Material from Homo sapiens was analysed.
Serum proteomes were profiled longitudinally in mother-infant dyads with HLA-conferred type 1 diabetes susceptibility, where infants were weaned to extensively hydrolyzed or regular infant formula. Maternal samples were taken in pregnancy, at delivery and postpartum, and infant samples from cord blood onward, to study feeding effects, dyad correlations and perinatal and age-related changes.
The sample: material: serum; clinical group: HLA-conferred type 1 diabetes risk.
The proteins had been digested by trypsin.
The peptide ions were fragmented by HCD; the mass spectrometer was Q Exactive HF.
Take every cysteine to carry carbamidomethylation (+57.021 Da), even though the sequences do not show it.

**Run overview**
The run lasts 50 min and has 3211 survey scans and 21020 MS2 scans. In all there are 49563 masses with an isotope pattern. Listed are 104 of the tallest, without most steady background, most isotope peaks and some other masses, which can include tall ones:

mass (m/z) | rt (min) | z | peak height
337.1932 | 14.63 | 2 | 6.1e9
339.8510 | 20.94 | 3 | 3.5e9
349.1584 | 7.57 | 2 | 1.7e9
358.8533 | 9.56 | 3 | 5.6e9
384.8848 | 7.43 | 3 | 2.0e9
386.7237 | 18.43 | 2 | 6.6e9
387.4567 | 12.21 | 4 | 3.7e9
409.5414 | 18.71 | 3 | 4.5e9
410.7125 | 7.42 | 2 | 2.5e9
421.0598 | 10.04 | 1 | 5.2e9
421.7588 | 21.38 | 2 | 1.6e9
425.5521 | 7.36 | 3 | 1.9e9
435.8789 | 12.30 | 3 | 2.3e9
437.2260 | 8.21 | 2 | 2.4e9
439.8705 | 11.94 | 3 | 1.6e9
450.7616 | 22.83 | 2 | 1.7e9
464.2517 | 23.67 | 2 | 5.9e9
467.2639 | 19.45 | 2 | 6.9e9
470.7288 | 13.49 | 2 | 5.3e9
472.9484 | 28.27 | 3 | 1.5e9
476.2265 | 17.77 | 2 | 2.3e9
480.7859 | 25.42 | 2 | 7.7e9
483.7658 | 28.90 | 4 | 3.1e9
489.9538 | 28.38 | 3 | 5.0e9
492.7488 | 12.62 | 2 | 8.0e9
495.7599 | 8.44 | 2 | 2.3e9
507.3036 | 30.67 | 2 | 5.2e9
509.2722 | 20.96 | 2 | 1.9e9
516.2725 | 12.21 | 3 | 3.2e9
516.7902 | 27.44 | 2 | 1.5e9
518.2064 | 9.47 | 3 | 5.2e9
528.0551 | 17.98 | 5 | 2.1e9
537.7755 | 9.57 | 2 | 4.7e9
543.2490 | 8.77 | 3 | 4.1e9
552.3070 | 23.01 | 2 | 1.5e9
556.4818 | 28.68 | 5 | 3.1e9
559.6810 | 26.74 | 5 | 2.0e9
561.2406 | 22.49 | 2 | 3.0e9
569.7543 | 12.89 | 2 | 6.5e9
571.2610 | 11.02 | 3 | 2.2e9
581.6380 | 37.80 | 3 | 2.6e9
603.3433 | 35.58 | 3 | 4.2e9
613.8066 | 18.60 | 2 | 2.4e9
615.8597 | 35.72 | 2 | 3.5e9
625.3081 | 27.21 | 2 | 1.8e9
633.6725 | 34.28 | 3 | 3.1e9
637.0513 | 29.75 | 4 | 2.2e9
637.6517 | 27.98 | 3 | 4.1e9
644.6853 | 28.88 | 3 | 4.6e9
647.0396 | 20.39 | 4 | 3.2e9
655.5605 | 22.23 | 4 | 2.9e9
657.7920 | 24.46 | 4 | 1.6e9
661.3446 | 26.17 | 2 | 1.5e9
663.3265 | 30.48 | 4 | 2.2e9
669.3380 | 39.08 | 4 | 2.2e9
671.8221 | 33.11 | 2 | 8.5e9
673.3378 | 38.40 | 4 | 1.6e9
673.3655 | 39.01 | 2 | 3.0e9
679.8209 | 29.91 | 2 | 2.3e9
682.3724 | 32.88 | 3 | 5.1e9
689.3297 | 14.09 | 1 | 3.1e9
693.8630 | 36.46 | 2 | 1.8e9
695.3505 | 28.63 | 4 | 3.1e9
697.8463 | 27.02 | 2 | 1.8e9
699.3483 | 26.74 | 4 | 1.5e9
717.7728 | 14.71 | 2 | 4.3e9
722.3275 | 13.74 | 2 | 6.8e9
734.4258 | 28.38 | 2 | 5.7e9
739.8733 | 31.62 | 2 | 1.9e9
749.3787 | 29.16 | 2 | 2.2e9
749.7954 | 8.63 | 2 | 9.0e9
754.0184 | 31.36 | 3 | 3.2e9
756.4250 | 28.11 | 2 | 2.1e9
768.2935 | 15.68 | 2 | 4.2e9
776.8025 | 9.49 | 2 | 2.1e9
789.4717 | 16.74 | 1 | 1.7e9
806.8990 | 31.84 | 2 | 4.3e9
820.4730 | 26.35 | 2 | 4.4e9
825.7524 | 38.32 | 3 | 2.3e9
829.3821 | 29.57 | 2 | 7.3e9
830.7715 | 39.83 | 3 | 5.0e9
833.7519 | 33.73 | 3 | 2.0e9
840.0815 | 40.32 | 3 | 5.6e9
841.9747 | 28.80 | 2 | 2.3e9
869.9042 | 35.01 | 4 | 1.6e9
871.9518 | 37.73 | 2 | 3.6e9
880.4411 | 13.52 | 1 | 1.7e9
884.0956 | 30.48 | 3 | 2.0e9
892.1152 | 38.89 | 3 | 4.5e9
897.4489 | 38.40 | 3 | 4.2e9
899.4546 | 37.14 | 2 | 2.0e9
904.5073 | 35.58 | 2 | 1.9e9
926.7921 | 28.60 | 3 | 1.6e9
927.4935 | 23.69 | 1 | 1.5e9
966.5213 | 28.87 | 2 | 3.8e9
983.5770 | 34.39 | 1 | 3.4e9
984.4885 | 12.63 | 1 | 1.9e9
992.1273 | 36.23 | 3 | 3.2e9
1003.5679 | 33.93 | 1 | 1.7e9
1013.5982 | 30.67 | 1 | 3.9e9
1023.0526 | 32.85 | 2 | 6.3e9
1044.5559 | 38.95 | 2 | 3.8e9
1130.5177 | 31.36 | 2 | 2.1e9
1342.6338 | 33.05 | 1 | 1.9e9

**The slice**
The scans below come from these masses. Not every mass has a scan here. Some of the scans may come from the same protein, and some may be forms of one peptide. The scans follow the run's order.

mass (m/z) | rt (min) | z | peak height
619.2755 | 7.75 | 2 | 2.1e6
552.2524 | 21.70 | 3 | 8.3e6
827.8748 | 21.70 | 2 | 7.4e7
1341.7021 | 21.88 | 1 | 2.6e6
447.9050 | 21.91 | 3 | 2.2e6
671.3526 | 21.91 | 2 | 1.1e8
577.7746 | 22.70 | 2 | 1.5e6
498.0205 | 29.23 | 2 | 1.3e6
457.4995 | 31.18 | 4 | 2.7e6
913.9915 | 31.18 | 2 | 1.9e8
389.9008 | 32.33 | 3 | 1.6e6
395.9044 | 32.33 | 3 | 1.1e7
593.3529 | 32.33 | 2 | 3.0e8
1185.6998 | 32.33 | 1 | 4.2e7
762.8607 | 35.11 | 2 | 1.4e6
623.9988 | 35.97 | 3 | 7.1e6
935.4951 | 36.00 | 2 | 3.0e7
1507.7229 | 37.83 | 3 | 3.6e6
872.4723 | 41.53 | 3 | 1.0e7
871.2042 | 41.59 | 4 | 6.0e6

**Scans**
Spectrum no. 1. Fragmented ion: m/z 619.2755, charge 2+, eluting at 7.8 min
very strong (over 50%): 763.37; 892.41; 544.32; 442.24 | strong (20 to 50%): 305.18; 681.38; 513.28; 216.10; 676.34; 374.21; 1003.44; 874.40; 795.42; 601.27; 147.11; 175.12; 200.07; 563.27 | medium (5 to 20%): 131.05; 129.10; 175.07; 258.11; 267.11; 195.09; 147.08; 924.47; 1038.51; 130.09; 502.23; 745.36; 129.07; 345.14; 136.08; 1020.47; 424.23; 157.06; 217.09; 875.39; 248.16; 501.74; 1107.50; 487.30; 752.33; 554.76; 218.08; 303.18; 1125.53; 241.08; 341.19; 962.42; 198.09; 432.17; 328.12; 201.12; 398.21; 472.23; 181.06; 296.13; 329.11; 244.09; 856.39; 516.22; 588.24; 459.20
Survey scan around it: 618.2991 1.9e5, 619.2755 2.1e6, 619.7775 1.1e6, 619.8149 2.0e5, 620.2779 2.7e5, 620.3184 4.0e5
Sequence: (carb)-SSQESYAHGTK 90%
From: Complement factor H (CFH, P08603)
Peaks accounted for: 129.10 (y1-H2O), 130.09 (y1-NH3), 131.05 (b1), 136.08 (imm Y), 147.11 (y1), 195.09 (HG internal), 198.09 (SQ-H2O internal), 200.07 (b2-H2O), 216.10 (SQ internal), 218.08 (b2), 248.16 (y2), 258.11 (QE internal), 296.13 (HGT internal), 305.18 (y3), 329.11 (b3-NH3), 345.14 (SQE internal), 424.23 (y4-H2O), 432.17 (SQES internal), 442.24 (y4), 459.20 (SYAH internal), 501.74 (y9-H2O 2+), 502.23 (y9-NH3 2+), 513.28 (y5), 676.34 (y6), 745.36 (y7-H2O), 763.37 (y7), 874.40 (y8-H2O), 875.39 (y8-NH3), 892.41 (y8), 1003.44 (y9-NH3), 1020.47 (y9), 1107.50 (y10)

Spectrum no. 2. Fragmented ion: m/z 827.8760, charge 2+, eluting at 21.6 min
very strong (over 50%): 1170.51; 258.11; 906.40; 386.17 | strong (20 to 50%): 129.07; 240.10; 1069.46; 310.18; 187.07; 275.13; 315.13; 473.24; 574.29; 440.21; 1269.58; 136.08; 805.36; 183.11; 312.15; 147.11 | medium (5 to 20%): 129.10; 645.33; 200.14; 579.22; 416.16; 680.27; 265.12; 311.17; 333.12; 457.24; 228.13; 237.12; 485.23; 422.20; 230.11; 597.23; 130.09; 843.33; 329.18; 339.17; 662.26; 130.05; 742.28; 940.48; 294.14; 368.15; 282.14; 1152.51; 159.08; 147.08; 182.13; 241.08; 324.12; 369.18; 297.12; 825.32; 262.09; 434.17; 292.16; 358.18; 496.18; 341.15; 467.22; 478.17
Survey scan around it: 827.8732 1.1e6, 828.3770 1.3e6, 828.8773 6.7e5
Sequence: AGEQVTYTCATYYK 99%
From: Complement factor H (CFH, P08603)
Peaks accounted for: 129.07 (b2), 129.10 (y1-H2O), 130.09 (y1-NH3), 136.08 (imm Y), 147.11 (y1), 159.08 (GE-CO internal), 187.07 (GE internal), 200.14 (QV-CO internal), 228.13 (QV internal), 230.11 (a3), 237.12 (TY-CO internal), 240.10 (b3-H2O), 258.11 (b3), 262.09 (TC internal), 265.12 (TY internal), 292.16 (y2-H2O), 297.12 (GEQ-H2O internal), 310.18 (y2), 311.17 (QVT-H2O internal), 315.13 (GEQ internal), 329.18 (QVT internal), 333.12 (TCA internal), 368.15 (b4-H2O), 386.17 (b4), 434.17 (TCAT internal), 457.24 (a5), 467.22 (b5-H2O), 473.24 (y3), 485.23 (b5), 496.18 (YTCA internal), 574.29 (y4), 645.33 (y5), 805.36 (y6), 906.40 (y7), 1069.46 (y8), 1152.51 (y9-H2O), 1170.51 (y9), 1269.58 (y10)

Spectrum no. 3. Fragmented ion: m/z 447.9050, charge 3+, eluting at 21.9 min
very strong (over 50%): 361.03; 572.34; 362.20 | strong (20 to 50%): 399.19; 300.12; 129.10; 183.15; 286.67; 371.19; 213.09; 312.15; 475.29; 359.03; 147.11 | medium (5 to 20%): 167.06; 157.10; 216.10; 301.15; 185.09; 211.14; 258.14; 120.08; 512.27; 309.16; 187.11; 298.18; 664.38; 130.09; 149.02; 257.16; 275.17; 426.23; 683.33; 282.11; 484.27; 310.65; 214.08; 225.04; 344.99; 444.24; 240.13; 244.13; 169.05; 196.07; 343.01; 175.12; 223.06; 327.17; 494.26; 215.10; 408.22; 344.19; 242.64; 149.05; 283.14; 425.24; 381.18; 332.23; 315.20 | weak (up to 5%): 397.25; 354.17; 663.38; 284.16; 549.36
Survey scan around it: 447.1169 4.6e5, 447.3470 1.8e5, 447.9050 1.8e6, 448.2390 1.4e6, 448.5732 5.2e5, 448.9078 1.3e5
Sequence: SPDVINGSPISQK 99%
From: Complement factor H (CFH, P08603)
Peaks accounted for: 129.10 (y1-H2O), 130.09 (y1-NH3), 147.11 (y1), 157.10 (a2), 183.15 (PI-CO internal), 185.09 (b2), 187.11 (DV-CO internal), 211.14 (PI internal), 213.09 (PD internal), 215.10 (DV internal), 216.10 (SQ internal), 257.16 (y2-H2O), 258.14 (y2-NH3), 275.17 (y2), 282.11 (b3-H2O), 286.67 (y5 2+), 298.18 (SPI internal), 300.12 (b3), 312.15 (PDV internal), 344.19 (y3-H2O), 362.20 (y3), 371.19 (a4), 381.18 (b4-H2O), 399.19 (b4), 425.24 (PDVI internal), 426.23 (PISQ internal), 475.29 (y4), 484.27 (a5), 494.26 (b5-H2O), 512.27 (b5), 572.34 (y5), 683.33 (b7)

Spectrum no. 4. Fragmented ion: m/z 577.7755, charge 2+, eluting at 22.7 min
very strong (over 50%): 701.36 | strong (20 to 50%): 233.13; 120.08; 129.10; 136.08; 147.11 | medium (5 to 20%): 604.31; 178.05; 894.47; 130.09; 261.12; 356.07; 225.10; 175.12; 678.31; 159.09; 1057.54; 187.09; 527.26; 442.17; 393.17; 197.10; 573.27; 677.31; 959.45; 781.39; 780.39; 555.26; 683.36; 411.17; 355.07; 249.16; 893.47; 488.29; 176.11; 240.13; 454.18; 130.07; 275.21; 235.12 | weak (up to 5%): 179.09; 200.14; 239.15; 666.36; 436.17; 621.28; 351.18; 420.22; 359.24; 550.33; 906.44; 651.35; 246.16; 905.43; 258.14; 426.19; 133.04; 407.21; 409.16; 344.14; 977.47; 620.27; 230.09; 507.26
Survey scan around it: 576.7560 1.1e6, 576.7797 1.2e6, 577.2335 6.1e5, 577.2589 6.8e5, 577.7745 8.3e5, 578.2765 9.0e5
Sequence: (carb)-WSHPPSCIK 85%; alternatively something else 15%
From: Complement factor H (CFH, P08603)
Peaks accounted for: 129.10 (y1-H2O), 130.09 (y1-NH3), 133.04 (imm C(cam)), 147.11 (y1), 159.09 (imm W), 230.09 (b1), 351.18 (y6 2+), 420.22 (y3), 426.19 (a3), 436.17 (b3-H2O), 442.17 (PPSC internal), 454.18 (b3), 507.26 (y4), 555.26 (PPSCI internal), 604.31 (y5), 683.36 (y6-H2O), 701.36 (y6)

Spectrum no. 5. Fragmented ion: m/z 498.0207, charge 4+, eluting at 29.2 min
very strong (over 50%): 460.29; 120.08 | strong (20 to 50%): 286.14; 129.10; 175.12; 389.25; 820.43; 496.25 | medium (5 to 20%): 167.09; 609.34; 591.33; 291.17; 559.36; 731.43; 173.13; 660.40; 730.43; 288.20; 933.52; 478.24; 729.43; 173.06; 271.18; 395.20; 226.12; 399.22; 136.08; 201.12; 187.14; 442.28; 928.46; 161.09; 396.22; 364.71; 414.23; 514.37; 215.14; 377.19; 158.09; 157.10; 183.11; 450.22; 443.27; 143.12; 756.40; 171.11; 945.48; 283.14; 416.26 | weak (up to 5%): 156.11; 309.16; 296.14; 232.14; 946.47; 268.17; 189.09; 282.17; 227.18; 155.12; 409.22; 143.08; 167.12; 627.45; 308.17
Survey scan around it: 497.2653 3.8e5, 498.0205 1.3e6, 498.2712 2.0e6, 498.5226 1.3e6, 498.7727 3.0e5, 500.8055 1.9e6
Sequence: unidentified

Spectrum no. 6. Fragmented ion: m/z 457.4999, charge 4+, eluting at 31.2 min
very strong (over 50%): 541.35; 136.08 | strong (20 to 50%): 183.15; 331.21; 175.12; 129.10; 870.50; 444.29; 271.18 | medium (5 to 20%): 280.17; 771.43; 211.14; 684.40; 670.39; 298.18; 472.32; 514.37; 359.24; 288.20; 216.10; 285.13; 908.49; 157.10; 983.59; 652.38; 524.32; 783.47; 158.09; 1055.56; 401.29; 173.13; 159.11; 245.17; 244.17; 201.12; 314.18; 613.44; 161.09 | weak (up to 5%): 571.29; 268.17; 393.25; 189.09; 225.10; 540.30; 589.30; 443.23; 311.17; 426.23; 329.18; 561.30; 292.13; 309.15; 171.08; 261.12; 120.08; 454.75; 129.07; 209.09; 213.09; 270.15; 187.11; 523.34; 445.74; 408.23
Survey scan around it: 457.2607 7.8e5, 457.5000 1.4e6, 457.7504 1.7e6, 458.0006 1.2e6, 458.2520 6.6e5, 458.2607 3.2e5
Sequence: GVTSVSQIFHSPDLAIR 99%
From: Plasma protease C1 inhibitor (SERPING1, P05155)
Peaks accounted for: 120.08 (imm F), 129.10 (a2), 157.10 (b2), 158.09 (y1-NH3), 175.12 (y1), 271.18 (y2-NH3), 288.20 (y2), 311.17 (SQI-H2O internal), 329.18 (SQI internal), 359.24 (y3), 426.23 (b5-H2O), 445.74 (y8-H2O 2+), 454.75 (y8 2+), 472.32 (y4), 684.40 (y6), 771.43 (y7), 908.49 (y8), 1055.56 (y9)
Apparently also in the isolation window: GAYPLSIEPIGVR [z=3] - 129.07 (b2), 292.13 (b3), 331.21 (y3), 444.29 (y4), 541.35 (y5), 589.30 (b6), 670.39 (y6), 783.47 (y7), 870.50 (y8), 983.59 (y9)

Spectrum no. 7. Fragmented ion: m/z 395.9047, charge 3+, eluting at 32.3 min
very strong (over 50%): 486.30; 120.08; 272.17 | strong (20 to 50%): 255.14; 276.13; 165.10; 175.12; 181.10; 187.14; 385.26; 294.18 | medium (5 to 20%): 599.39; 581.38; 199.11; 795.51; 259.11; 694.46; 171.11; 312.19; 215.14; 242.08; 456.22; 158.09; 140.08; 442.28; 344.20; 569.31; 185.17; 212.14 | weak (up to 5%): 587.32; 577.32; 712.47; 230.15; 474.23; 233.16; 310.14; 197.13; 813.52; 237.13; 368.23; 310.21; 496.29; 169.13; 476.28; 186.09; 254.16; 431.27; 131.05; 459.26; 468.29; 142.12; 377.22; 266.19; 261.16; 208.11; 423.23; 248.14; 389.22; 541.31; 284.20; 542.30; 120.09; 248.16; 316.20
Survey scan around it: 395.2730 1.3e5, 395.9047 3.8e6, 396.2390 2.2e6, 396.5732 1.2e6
Sequence: FQPTLLTLPR 99%
From: Plasma protease C1 inhibitor (SERPING1, P05155)
Peaks accounted for: 120.08 (imm F), 158.09 (y1-NH3), 171.11 (PT-CO internal), 175.12 (y1), 181.10 (PT-H2O internal), 187.14 (TL-CO internal), 197.13 (TL-H2O internal), 199.11 (PT internal), 215.14 (TL internal), 248.14 (a2), 254.16 (y2-H2O), 255.14 (y2-NH3), 259.11 (b2-NH3), 272.17 (y2), 276.13 (b2), 294.18 (PTL-H2O internal), 312.19 (PTL internal), 368.23 (y3-NH3), 385.26 (y3), 456.22 (b4-H2O), 468.29 (y4-H2O), 474.23 (b4), 486.30 (y4), 569.31 (b5-H2O), 581.38 (y5-H2O), 587.32 (b5), 599.39 (y5), 694.46 (y6-H2O), 712.47 (y6), 795.51 (y7-H2O), 813.52 (y7)

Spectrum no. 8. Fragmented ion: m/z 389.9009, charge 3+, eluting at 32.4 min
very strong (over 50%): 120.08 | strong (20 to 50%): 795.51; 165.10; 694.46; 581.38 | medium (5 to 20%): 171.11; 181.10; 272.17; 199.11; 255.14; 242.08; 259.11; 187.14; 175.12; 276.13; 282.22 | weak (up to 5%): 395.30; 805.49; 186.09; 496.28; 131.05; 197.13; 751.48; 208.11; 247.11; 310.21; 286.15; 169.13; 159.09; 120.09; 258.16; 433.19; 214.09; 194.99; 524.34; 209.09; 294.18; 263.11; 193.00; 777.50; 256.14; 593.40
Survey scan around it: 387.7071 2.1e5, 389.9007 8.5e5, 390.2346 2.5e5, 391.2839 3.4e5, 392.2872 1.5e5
Relative to scan 7, the neutral mass is about 18.01 Da lighter. Shared peaks include scan 7's b2, y1 and y2. Shifted by that mass: that scan's y5 to 581.38, y6 to 694.46, y7 to 795.51.
Sequence: FQPTLLT(-h2o)LPR 85%; alternatively something else 15%
From: Plasma protease C1 inhibitor (SERPING1, P05155)
Peaks accounted for: 120.08 (imm F), 169.13 (LT(-h2o)-CO internal), 171.11 (PT-CO internal), 175.12 (y1), 181.10 (PT-H2O internal), 197.13 (LT(-h2o) internal), 199.11 (PT internal), 255.14 (y2-NH3), 259.11 (b2-NH3), 272.17 (y2), 276.13 (b2), 294.18 (T(-h2o)LP internal), 310.21 (LLT(-h2o) internal), 581.38 (y5), 694.46 (y6), 777.50 (y7-H2O), 795.51 (y7)

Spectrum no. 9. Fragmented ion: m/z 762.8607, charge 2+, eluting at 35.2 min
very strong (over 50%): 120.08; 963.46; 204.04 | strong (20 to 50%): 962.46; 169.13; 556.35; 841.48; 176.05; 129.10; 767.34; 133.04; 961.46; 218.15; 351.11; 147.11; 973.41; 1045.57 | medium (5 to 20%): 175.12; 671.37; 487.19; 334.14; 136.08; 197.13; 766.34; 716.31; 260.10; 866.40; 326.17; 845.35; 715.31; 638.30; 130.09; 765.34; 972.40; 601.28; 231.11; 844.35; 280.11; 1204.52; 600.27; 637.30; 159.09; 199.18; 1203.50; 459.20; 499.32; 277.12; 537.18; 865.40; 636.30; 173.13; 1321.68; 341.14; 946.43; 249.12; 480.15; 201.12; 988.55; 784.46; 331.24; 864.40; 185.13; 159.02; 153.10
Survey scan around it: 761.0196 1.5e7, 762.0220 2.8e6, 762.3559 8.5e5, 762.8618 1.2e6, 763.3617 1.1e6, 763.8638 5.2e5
Sequence: (carb)-CFEGFGIDGPAIAK 90%
From: Complement factor H (CFH, P08603)
Peaks accounted for: 120.08 (imm F), 129.10 (y1-H2O), 130.09 (y1-NH3), 133.04 (imm C(cam)), 147.11 (y1), 176.05 (a1), 201.12 (y2-NH3), 204.04 (b1), 218.15 (y2), 331.24 (y3), 334.14 (FEG internal), 341.14 (DGPA internal), 351.11 (b2), 480.15 (b3), 499.32 (y5), 537.18 (b4), 556.35 (y6), 671.37 (y7), 784.46 (y8), 841.48 (y9), 988.55 (y10), 1045.57 (y11), 1321.68 (y13)

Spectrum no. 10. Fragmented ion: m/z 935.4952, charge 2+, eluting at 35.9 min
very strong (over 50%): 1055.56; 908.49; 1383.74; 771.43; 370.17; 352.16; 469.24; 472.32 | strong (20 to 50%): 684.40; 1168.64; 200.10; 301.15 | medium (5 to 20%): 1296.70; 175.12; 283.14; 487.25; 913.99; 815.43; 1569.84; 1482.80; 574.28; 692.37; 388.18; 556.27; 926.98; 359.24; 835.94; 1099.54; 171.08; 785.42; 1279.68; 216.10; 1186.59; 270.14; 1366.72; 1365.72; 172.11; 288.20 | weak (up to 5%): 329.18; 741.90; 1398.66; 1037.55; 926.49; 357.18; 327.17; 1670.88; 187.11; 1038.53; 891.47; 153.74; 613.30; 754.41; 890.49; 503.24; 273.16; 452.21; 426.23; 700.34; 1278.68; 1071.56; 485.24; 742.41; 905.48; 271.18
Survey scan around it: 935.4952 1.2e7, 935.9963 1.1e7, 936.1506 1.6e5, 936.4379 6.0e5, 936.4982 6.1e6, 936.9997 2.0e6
Compared with scan 6, the neutral mass is about 43.01 Da heavier. Shared peaks include that scan's y1, y2, y3, y4, y6, y7, y8 and y9. Shifted by that mass: scan 6's b2 to 200.10.
Sequence: (carb)-GVTSVSQIFHSPDLAIR 90%
From: Plasma protease C1 inhibitor (SERPING1, P05155)
Peaks accounted for: 172.11 (a2), 175.12 (y1), 187.11 (SV internal), 200.10 (b2), 216.10 (SQ internal), 271.18 (y2-NH3), 273.16 (a3), 283.14 (b3-H2O), 288.20 (y2), 301.15 (b3), 329.18 (SQI internal), 359.24 (y3), 370.17 (b4-H2O), 388.18 (b4), 469.24 (b5-H2O), 472.32 (y4), 487.25 (b5), 556.27 (b6-H2O), 574.28 (b6), 684.40 (y6), 692.37 (y12 2+), 741.90 (y13 2+), 754.41 (y7-NH3), 771.43 (y7), 785.42 (y14 2+), 815.43 (b8), 835.94 (y15 2+), 891.47 (y8-NH3), 908.49 (y8), 926.49 (precursor-H2O 2+), 926.98 (precursor-NH3 2+), 1037.55 (y9-H2O), 1038.53 (y9-NH3), 1055.56 (y9), 1071.56 (a10), 1099.54 (b10), 1168.64 (y10), 1186.59 (b11), 1278.68 (y11-H2O), 1279.68 (y11-NH3), 1296.70 (y11), 1365.72 (y12-H2O), 1366.72 (y12-NH3), 1383.74 (y12), 1398.66 (b13), 1482.80 (y13), 1569.84 (y14), 1670.88 (y15)

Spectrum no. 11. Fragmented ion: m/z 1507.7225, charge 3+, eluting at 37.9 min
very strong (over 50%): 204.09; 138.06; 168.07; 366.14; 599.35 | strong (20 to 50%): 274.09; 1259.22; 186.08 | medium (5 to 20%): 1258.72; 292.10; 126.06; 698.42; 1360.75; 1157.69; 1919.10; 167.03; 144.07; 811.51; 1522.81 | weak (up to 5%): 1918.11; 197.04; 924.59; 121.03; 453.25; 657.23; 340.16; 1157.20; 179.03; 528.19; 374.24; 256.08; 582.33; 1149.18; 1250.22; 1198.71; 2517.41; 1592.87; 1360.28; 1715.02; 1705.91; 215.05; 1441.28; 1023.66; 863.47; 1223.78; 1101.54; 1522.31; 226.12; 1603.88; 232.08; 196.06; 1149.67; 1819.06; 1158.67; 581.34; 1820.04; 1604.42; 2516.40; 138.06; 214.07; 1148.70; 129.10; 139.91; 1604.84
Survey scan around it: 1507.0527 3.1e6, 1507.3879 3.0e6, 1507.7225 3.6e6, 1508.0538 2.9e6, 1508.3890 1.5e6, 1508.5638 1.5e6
Sequence: VGQLQLSHNLSLVILVPQNLK, glycosylated (about 2206 Da of glycan, composition uncertain), taking the precursor as the M+2 isotope peak 90%
From: Plasma protease C1 inhibitor (SERPING1, P05155)
Peaks accounted for: 129.10 (a2), 138.06 (oxonium HexNAc fragment), 144.07 (oxonium HexNAc fragment), 168.07 (oxonium HexNAc-2H2O), 186.08 (oxonium HexNAc-H2O), 204.09 (oxonium HexNAc), 226.12 (PQ internal), 274.09 (oxonium NeuAc-H2O), 292.10 (oxonium NeuAc), 340.16 (PQN internal), 366.14 (oxonium HexHexNAc), 374.24 (y3), 453.25 (PQNL internal), 528.19 (oxonium Hex2HexNAc), 582.33 (y5-NH3), 599.35 (y5), 657.23 (oxonium HexHexNAcNeuAc), 698.42 (y6), 811.51 (y7), 863.47 (b8), 924.59 (y8), 1023.66 (y9), 1223.78 (y11), 1258.72 (Y1 2+), 1259.22 (Y1 2+ M+1), 1441.28 (Y3 2+), 1522.31 (Y4 2+), 1522.81 (Y4 2+ M+1), 1715.02 (b16)

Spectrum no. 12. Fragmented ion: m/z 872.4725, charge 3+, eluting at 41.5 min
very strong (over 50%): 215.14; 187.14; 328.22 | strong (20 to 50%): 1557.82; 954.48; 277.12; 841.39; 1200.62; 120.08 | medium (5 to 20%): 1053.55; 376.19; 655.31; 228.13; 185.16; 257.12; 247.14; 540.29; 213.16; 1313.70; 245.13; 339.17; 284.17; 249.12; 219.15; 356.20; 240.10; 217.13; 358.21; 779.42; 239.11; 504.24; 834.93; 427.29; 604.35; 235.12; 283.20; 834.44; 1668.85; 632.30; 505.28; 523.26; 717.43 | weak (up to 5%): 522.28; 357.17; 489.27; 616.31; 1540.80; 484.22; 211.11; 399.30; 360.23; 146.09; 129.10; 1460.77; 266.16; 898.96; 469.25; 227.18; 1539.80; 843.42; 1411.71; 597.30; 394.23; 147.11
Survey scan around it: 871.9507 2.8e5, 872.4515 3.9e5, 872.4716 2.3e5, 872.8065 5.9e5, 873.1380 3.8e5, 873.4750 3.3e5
Sequence: TLLVFEVQQPFLFVLWDQQHK 99%
From: Plasma protease C1 inhibitor (SERPING1, P05155)
Peaks accounted for: 120.08 (imm F), 129.10 (y1-H2O), 147.11 (y1), 185.16 (LV-CO internal), 187.14 (a2), 213.16 (LV internal), 215.14 (b2), 217.13 (PF-CO internal), 219.15 (VF-CO internal), 227.18 (LL internal), 228.13 (VQ internal), 245.13 (PF internal), 247.14 (VF internal), 249.12 (FE-CO internal), 257.12 (QQ internal), 266.16 (y2-H2O), 277.12 (FE internal), 284.17 (y2), 328.22 (b3), 339.17 (EVQ-H2O internal), 356.20 (VQQ internal), 357.17 (EVQ internal), 358.21 (PFL internal), 360.23 (LVF internal), 376.19 (VFE internal), 399.30 (a4), 427.29 (b4), 489.27 (LVFE internal), 504.24 (FEVQ internal), 505.28 (PFLF internal), 522.28 (y4-H2O), 523.26 (y4-NH3), 540.29 (y4), 604.35 (PFLFV internal), 655.31 (y5), 717.43 (PFLFVL internal), 779.42 (y12 2+), 834.44 (y13-H2O 2+), 834.93 (y13-NH3 2+), 841.39 (y6), 898.96 (y14-NH3 2+), 954.48 (y7), 1053.55 (y8), 1200.62 (y9), 1313.70 (y10), 1460.77 (y11), 1539.80 (y12-H2O), 1540.80 (y12-NH3), 1557.82 (y12), 1668.85 (y13-NH3)

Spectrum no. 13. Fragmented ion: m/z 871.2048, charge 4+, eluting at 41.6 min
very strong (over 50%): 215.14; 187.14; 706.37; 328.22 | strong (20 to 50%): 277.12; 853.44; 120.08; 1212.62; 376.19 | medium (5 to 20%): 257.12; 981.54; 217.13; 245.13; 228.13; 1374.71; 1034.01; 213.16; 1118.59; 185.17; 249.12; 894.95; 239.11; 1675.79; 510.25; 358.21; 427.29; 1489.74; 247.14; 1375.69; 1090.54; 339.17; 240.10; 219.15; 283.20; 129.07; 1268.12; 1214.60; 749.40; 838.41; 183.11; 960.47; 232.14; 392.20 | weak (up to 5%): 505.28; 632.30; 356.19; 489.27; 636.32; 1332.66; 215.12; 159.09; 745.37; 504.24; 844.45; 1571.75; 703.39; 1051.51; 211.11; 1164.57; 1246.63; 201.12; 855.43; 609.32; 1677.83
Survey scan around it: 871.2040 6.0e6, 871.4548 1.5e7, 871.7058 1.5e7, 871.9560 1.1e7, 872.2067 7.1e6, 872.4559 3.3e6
Sequence: unassigned

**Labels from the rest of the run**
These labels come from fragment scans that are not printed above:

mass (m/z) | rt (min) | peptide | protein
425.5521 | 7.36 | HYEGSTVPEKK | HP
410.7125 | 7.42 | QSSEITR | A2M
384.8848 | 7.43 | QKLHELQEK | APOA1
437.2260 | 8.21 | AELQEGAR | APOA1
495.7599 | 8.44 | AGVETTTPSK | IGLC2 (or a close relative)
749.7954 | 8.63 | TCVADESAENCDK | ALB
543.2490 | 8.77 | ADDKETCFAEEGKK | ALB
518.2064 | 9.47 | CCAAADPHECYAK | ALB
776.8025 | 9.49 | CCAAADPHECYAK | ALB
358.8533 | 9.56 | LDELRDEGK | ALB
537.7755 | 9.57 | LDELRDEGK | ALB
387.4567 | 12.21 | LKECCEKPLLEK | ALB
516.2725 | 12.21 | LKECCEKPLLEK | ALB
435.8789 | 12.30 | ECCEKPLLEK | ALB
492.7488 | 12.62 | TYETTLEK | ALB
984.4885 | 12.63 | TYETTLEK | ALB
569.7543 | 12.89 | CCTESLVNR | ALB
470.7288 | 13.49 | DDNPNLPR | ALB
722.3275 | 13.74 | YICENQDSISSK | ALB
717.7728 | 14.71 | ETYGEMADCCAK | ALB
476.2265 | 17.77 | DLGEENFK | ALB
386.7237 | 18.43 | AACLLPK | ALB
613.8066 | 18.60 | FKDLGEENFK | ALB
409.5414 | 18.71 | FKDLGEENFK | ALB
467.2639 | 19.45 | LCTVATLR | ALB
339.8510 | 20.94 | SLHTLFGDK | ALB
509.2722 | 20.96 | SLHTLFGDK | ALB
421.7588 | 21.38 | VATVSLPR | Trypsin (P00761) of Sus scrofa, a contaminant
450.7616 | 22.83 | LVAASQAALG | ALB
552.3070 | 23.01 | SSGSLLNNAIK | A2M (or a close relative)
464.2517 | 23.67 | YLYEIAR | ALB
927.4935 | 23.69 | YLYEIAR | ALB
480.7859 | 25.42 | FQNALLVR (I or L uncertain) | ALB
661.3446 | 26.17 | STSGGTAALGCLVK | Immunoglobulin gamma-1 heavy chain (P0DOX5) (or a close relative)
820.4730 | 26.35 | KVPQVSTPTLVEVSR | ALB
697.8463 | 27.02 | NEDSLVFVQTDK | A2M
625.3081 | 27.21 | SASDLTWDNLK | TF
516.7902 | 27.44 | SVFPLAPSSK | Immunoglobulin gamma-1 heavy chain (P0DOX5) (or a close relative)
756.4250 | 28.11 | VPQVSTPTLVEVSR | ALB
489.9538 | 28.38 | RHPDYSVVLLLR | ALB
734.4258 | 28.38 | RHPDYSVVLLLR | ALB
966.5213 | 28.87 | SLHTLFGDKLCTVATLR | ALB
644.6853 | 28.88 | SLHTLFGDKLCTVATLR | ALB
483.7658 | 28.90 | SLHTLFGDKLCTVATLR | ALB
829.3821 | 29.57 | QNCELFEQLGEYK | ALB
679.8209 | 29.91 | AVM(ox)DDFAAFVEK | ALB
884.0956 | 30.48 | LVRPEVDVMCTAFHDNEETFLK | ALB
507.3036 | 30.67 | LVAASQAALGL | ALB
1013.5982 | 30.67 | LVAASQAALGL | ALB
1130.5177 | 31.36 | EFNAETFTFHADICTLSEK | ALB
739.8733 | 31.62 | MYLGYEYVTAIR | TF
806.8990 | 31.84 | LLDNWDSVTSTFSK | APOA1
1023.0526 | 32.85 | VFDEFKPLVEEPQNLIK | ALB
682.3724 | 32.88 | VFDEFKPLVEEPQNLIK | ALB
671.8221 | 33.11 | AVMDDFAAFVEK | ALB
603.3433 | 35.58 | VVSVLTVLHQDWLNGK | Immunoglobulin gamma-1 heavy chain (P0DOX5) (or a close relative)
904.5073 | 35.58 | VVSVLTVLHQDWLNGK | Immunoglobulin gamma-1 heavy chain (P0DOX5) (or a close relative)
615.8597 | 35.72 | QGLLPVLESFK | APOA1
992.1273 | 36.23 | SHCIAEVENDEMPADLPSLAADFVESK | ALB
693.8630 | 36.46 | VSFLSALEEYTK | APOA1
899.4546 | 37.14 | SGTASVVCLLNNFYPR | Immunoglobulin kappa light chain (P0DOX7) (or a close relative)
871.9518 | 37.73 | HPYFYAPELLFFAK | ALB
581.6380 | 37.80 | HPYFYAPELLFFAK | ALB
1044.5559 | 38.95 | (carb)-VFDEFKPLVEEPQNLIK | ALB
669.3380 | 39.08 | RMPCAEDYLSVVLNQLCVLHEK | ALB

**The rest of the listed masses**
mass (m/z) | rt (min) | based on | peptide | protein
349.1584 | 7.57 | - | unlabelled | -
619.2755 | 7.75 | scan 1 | (carb)-SSQESYAHGTK | CFH
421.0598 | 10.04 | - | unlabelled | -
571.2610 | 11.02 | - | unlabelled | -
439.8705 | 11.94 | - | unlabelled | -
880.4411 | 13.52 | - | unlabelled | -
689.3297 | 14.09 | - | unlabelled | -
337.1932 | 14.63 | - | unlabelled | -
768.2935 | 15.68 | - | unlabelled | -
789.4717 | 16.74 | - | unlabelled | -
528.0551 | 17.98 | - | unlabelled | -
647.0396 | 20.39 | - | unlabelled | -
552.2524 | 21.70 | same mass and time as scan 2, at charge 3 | AGEQVTYTCATYYK | CFH
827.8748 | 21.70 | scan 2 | AGEQVTYTCATYYK | CFH
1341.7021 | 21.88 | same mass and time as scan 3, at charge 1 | SPDVINGSPISQK | CFH
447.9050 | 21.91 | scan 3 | SPDVINGSPISQK | CFH
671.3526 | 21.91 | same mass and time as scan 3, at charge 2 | SPDVINGSPISQK | CFH
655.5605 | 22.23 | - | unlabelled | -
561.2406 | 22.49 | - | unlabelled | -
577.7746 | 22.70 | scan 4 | (carb)-WSHPPSCIK | CFH
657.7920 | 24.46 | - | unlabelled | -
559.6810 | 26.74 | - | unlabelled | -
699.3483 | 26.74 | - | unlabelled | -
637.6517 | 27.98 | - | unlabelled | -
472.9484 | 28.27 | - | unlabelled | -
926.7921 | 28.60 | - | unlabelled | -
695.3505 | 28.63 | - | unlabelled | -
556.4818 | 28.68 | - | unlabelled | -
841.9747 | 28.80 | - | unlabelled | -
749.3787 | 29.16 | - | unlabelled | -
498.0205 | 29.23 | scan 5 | unlabelled | -
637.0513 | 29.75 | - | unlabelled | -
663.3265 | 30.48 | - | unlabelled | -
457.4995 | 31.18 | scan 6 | GVTSVSQIFHSPDLAIR | SERPING1
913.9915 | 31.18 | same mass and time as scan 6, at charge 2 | GVTSVSQIFHSPDLAIR | SERPING1
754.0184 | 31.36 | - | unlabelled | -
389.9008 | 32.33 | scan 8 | FQPTLLT(-h2o)LPR | SERPING1
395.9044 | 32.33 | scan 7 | FQPTLLTLPR | SERPING1
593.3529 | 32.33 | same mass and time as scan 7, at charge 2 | FQPTLLTLPR | SERPING1
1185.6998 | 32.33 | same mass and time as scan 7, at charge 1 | FQPTLLTLPR | SERPING1
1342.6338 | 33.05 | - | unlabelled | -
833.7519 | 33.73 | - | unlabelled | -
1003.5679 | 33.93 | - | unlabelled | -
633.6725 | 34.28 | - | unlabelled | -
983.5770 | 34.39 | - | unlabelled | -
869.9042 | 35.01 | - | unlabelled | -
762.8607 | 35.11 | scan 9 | (carb)-CFEGFGIDGPAIAK | CFH
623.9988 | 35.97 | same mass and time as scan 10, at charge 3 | (carb)-GVTSVSQIFHSPDLAIR | SERPING1
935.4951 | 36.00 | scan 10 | (carb)-GVTSVSQIFHSPDLAIR | SERPING1
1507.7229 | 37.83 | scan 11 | VGQLQLSHNLSLVILVPQNLK carrying about 2206 Da of N-glycan of unsettled composition, taking the precursor as the M+2 isotope peak | SERPING1
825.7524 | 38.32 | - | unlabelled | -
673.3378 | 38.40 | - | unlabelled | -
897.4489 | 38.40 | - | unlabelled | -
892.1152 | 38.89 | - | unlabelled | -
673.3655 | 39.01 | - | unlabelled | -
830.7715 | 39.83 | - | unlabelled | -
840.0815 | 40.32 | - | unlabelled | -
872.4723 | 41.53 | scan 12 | TLLVFEVQQPFLFVLWDQQHK | SERPING1
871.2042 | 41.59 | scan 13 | unlabelled | -

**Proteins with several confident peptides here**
- Scans 1, 2, 3, 4 and 9: 5 peptides of Complement factor H (CFH, P08603). These scans cover residues 212-224, 886-896, 959-972, 978-986 and 1010-1023 of its 1231 residues.
- Scans 6, 7, 8, 10, 11 and 12: 4 peptides of Plasma protease C1 inhibitor (SERPING1, P05155). These scans cover residues 217-233, 344-364, 391-400 and 467-487 of its 500 residues.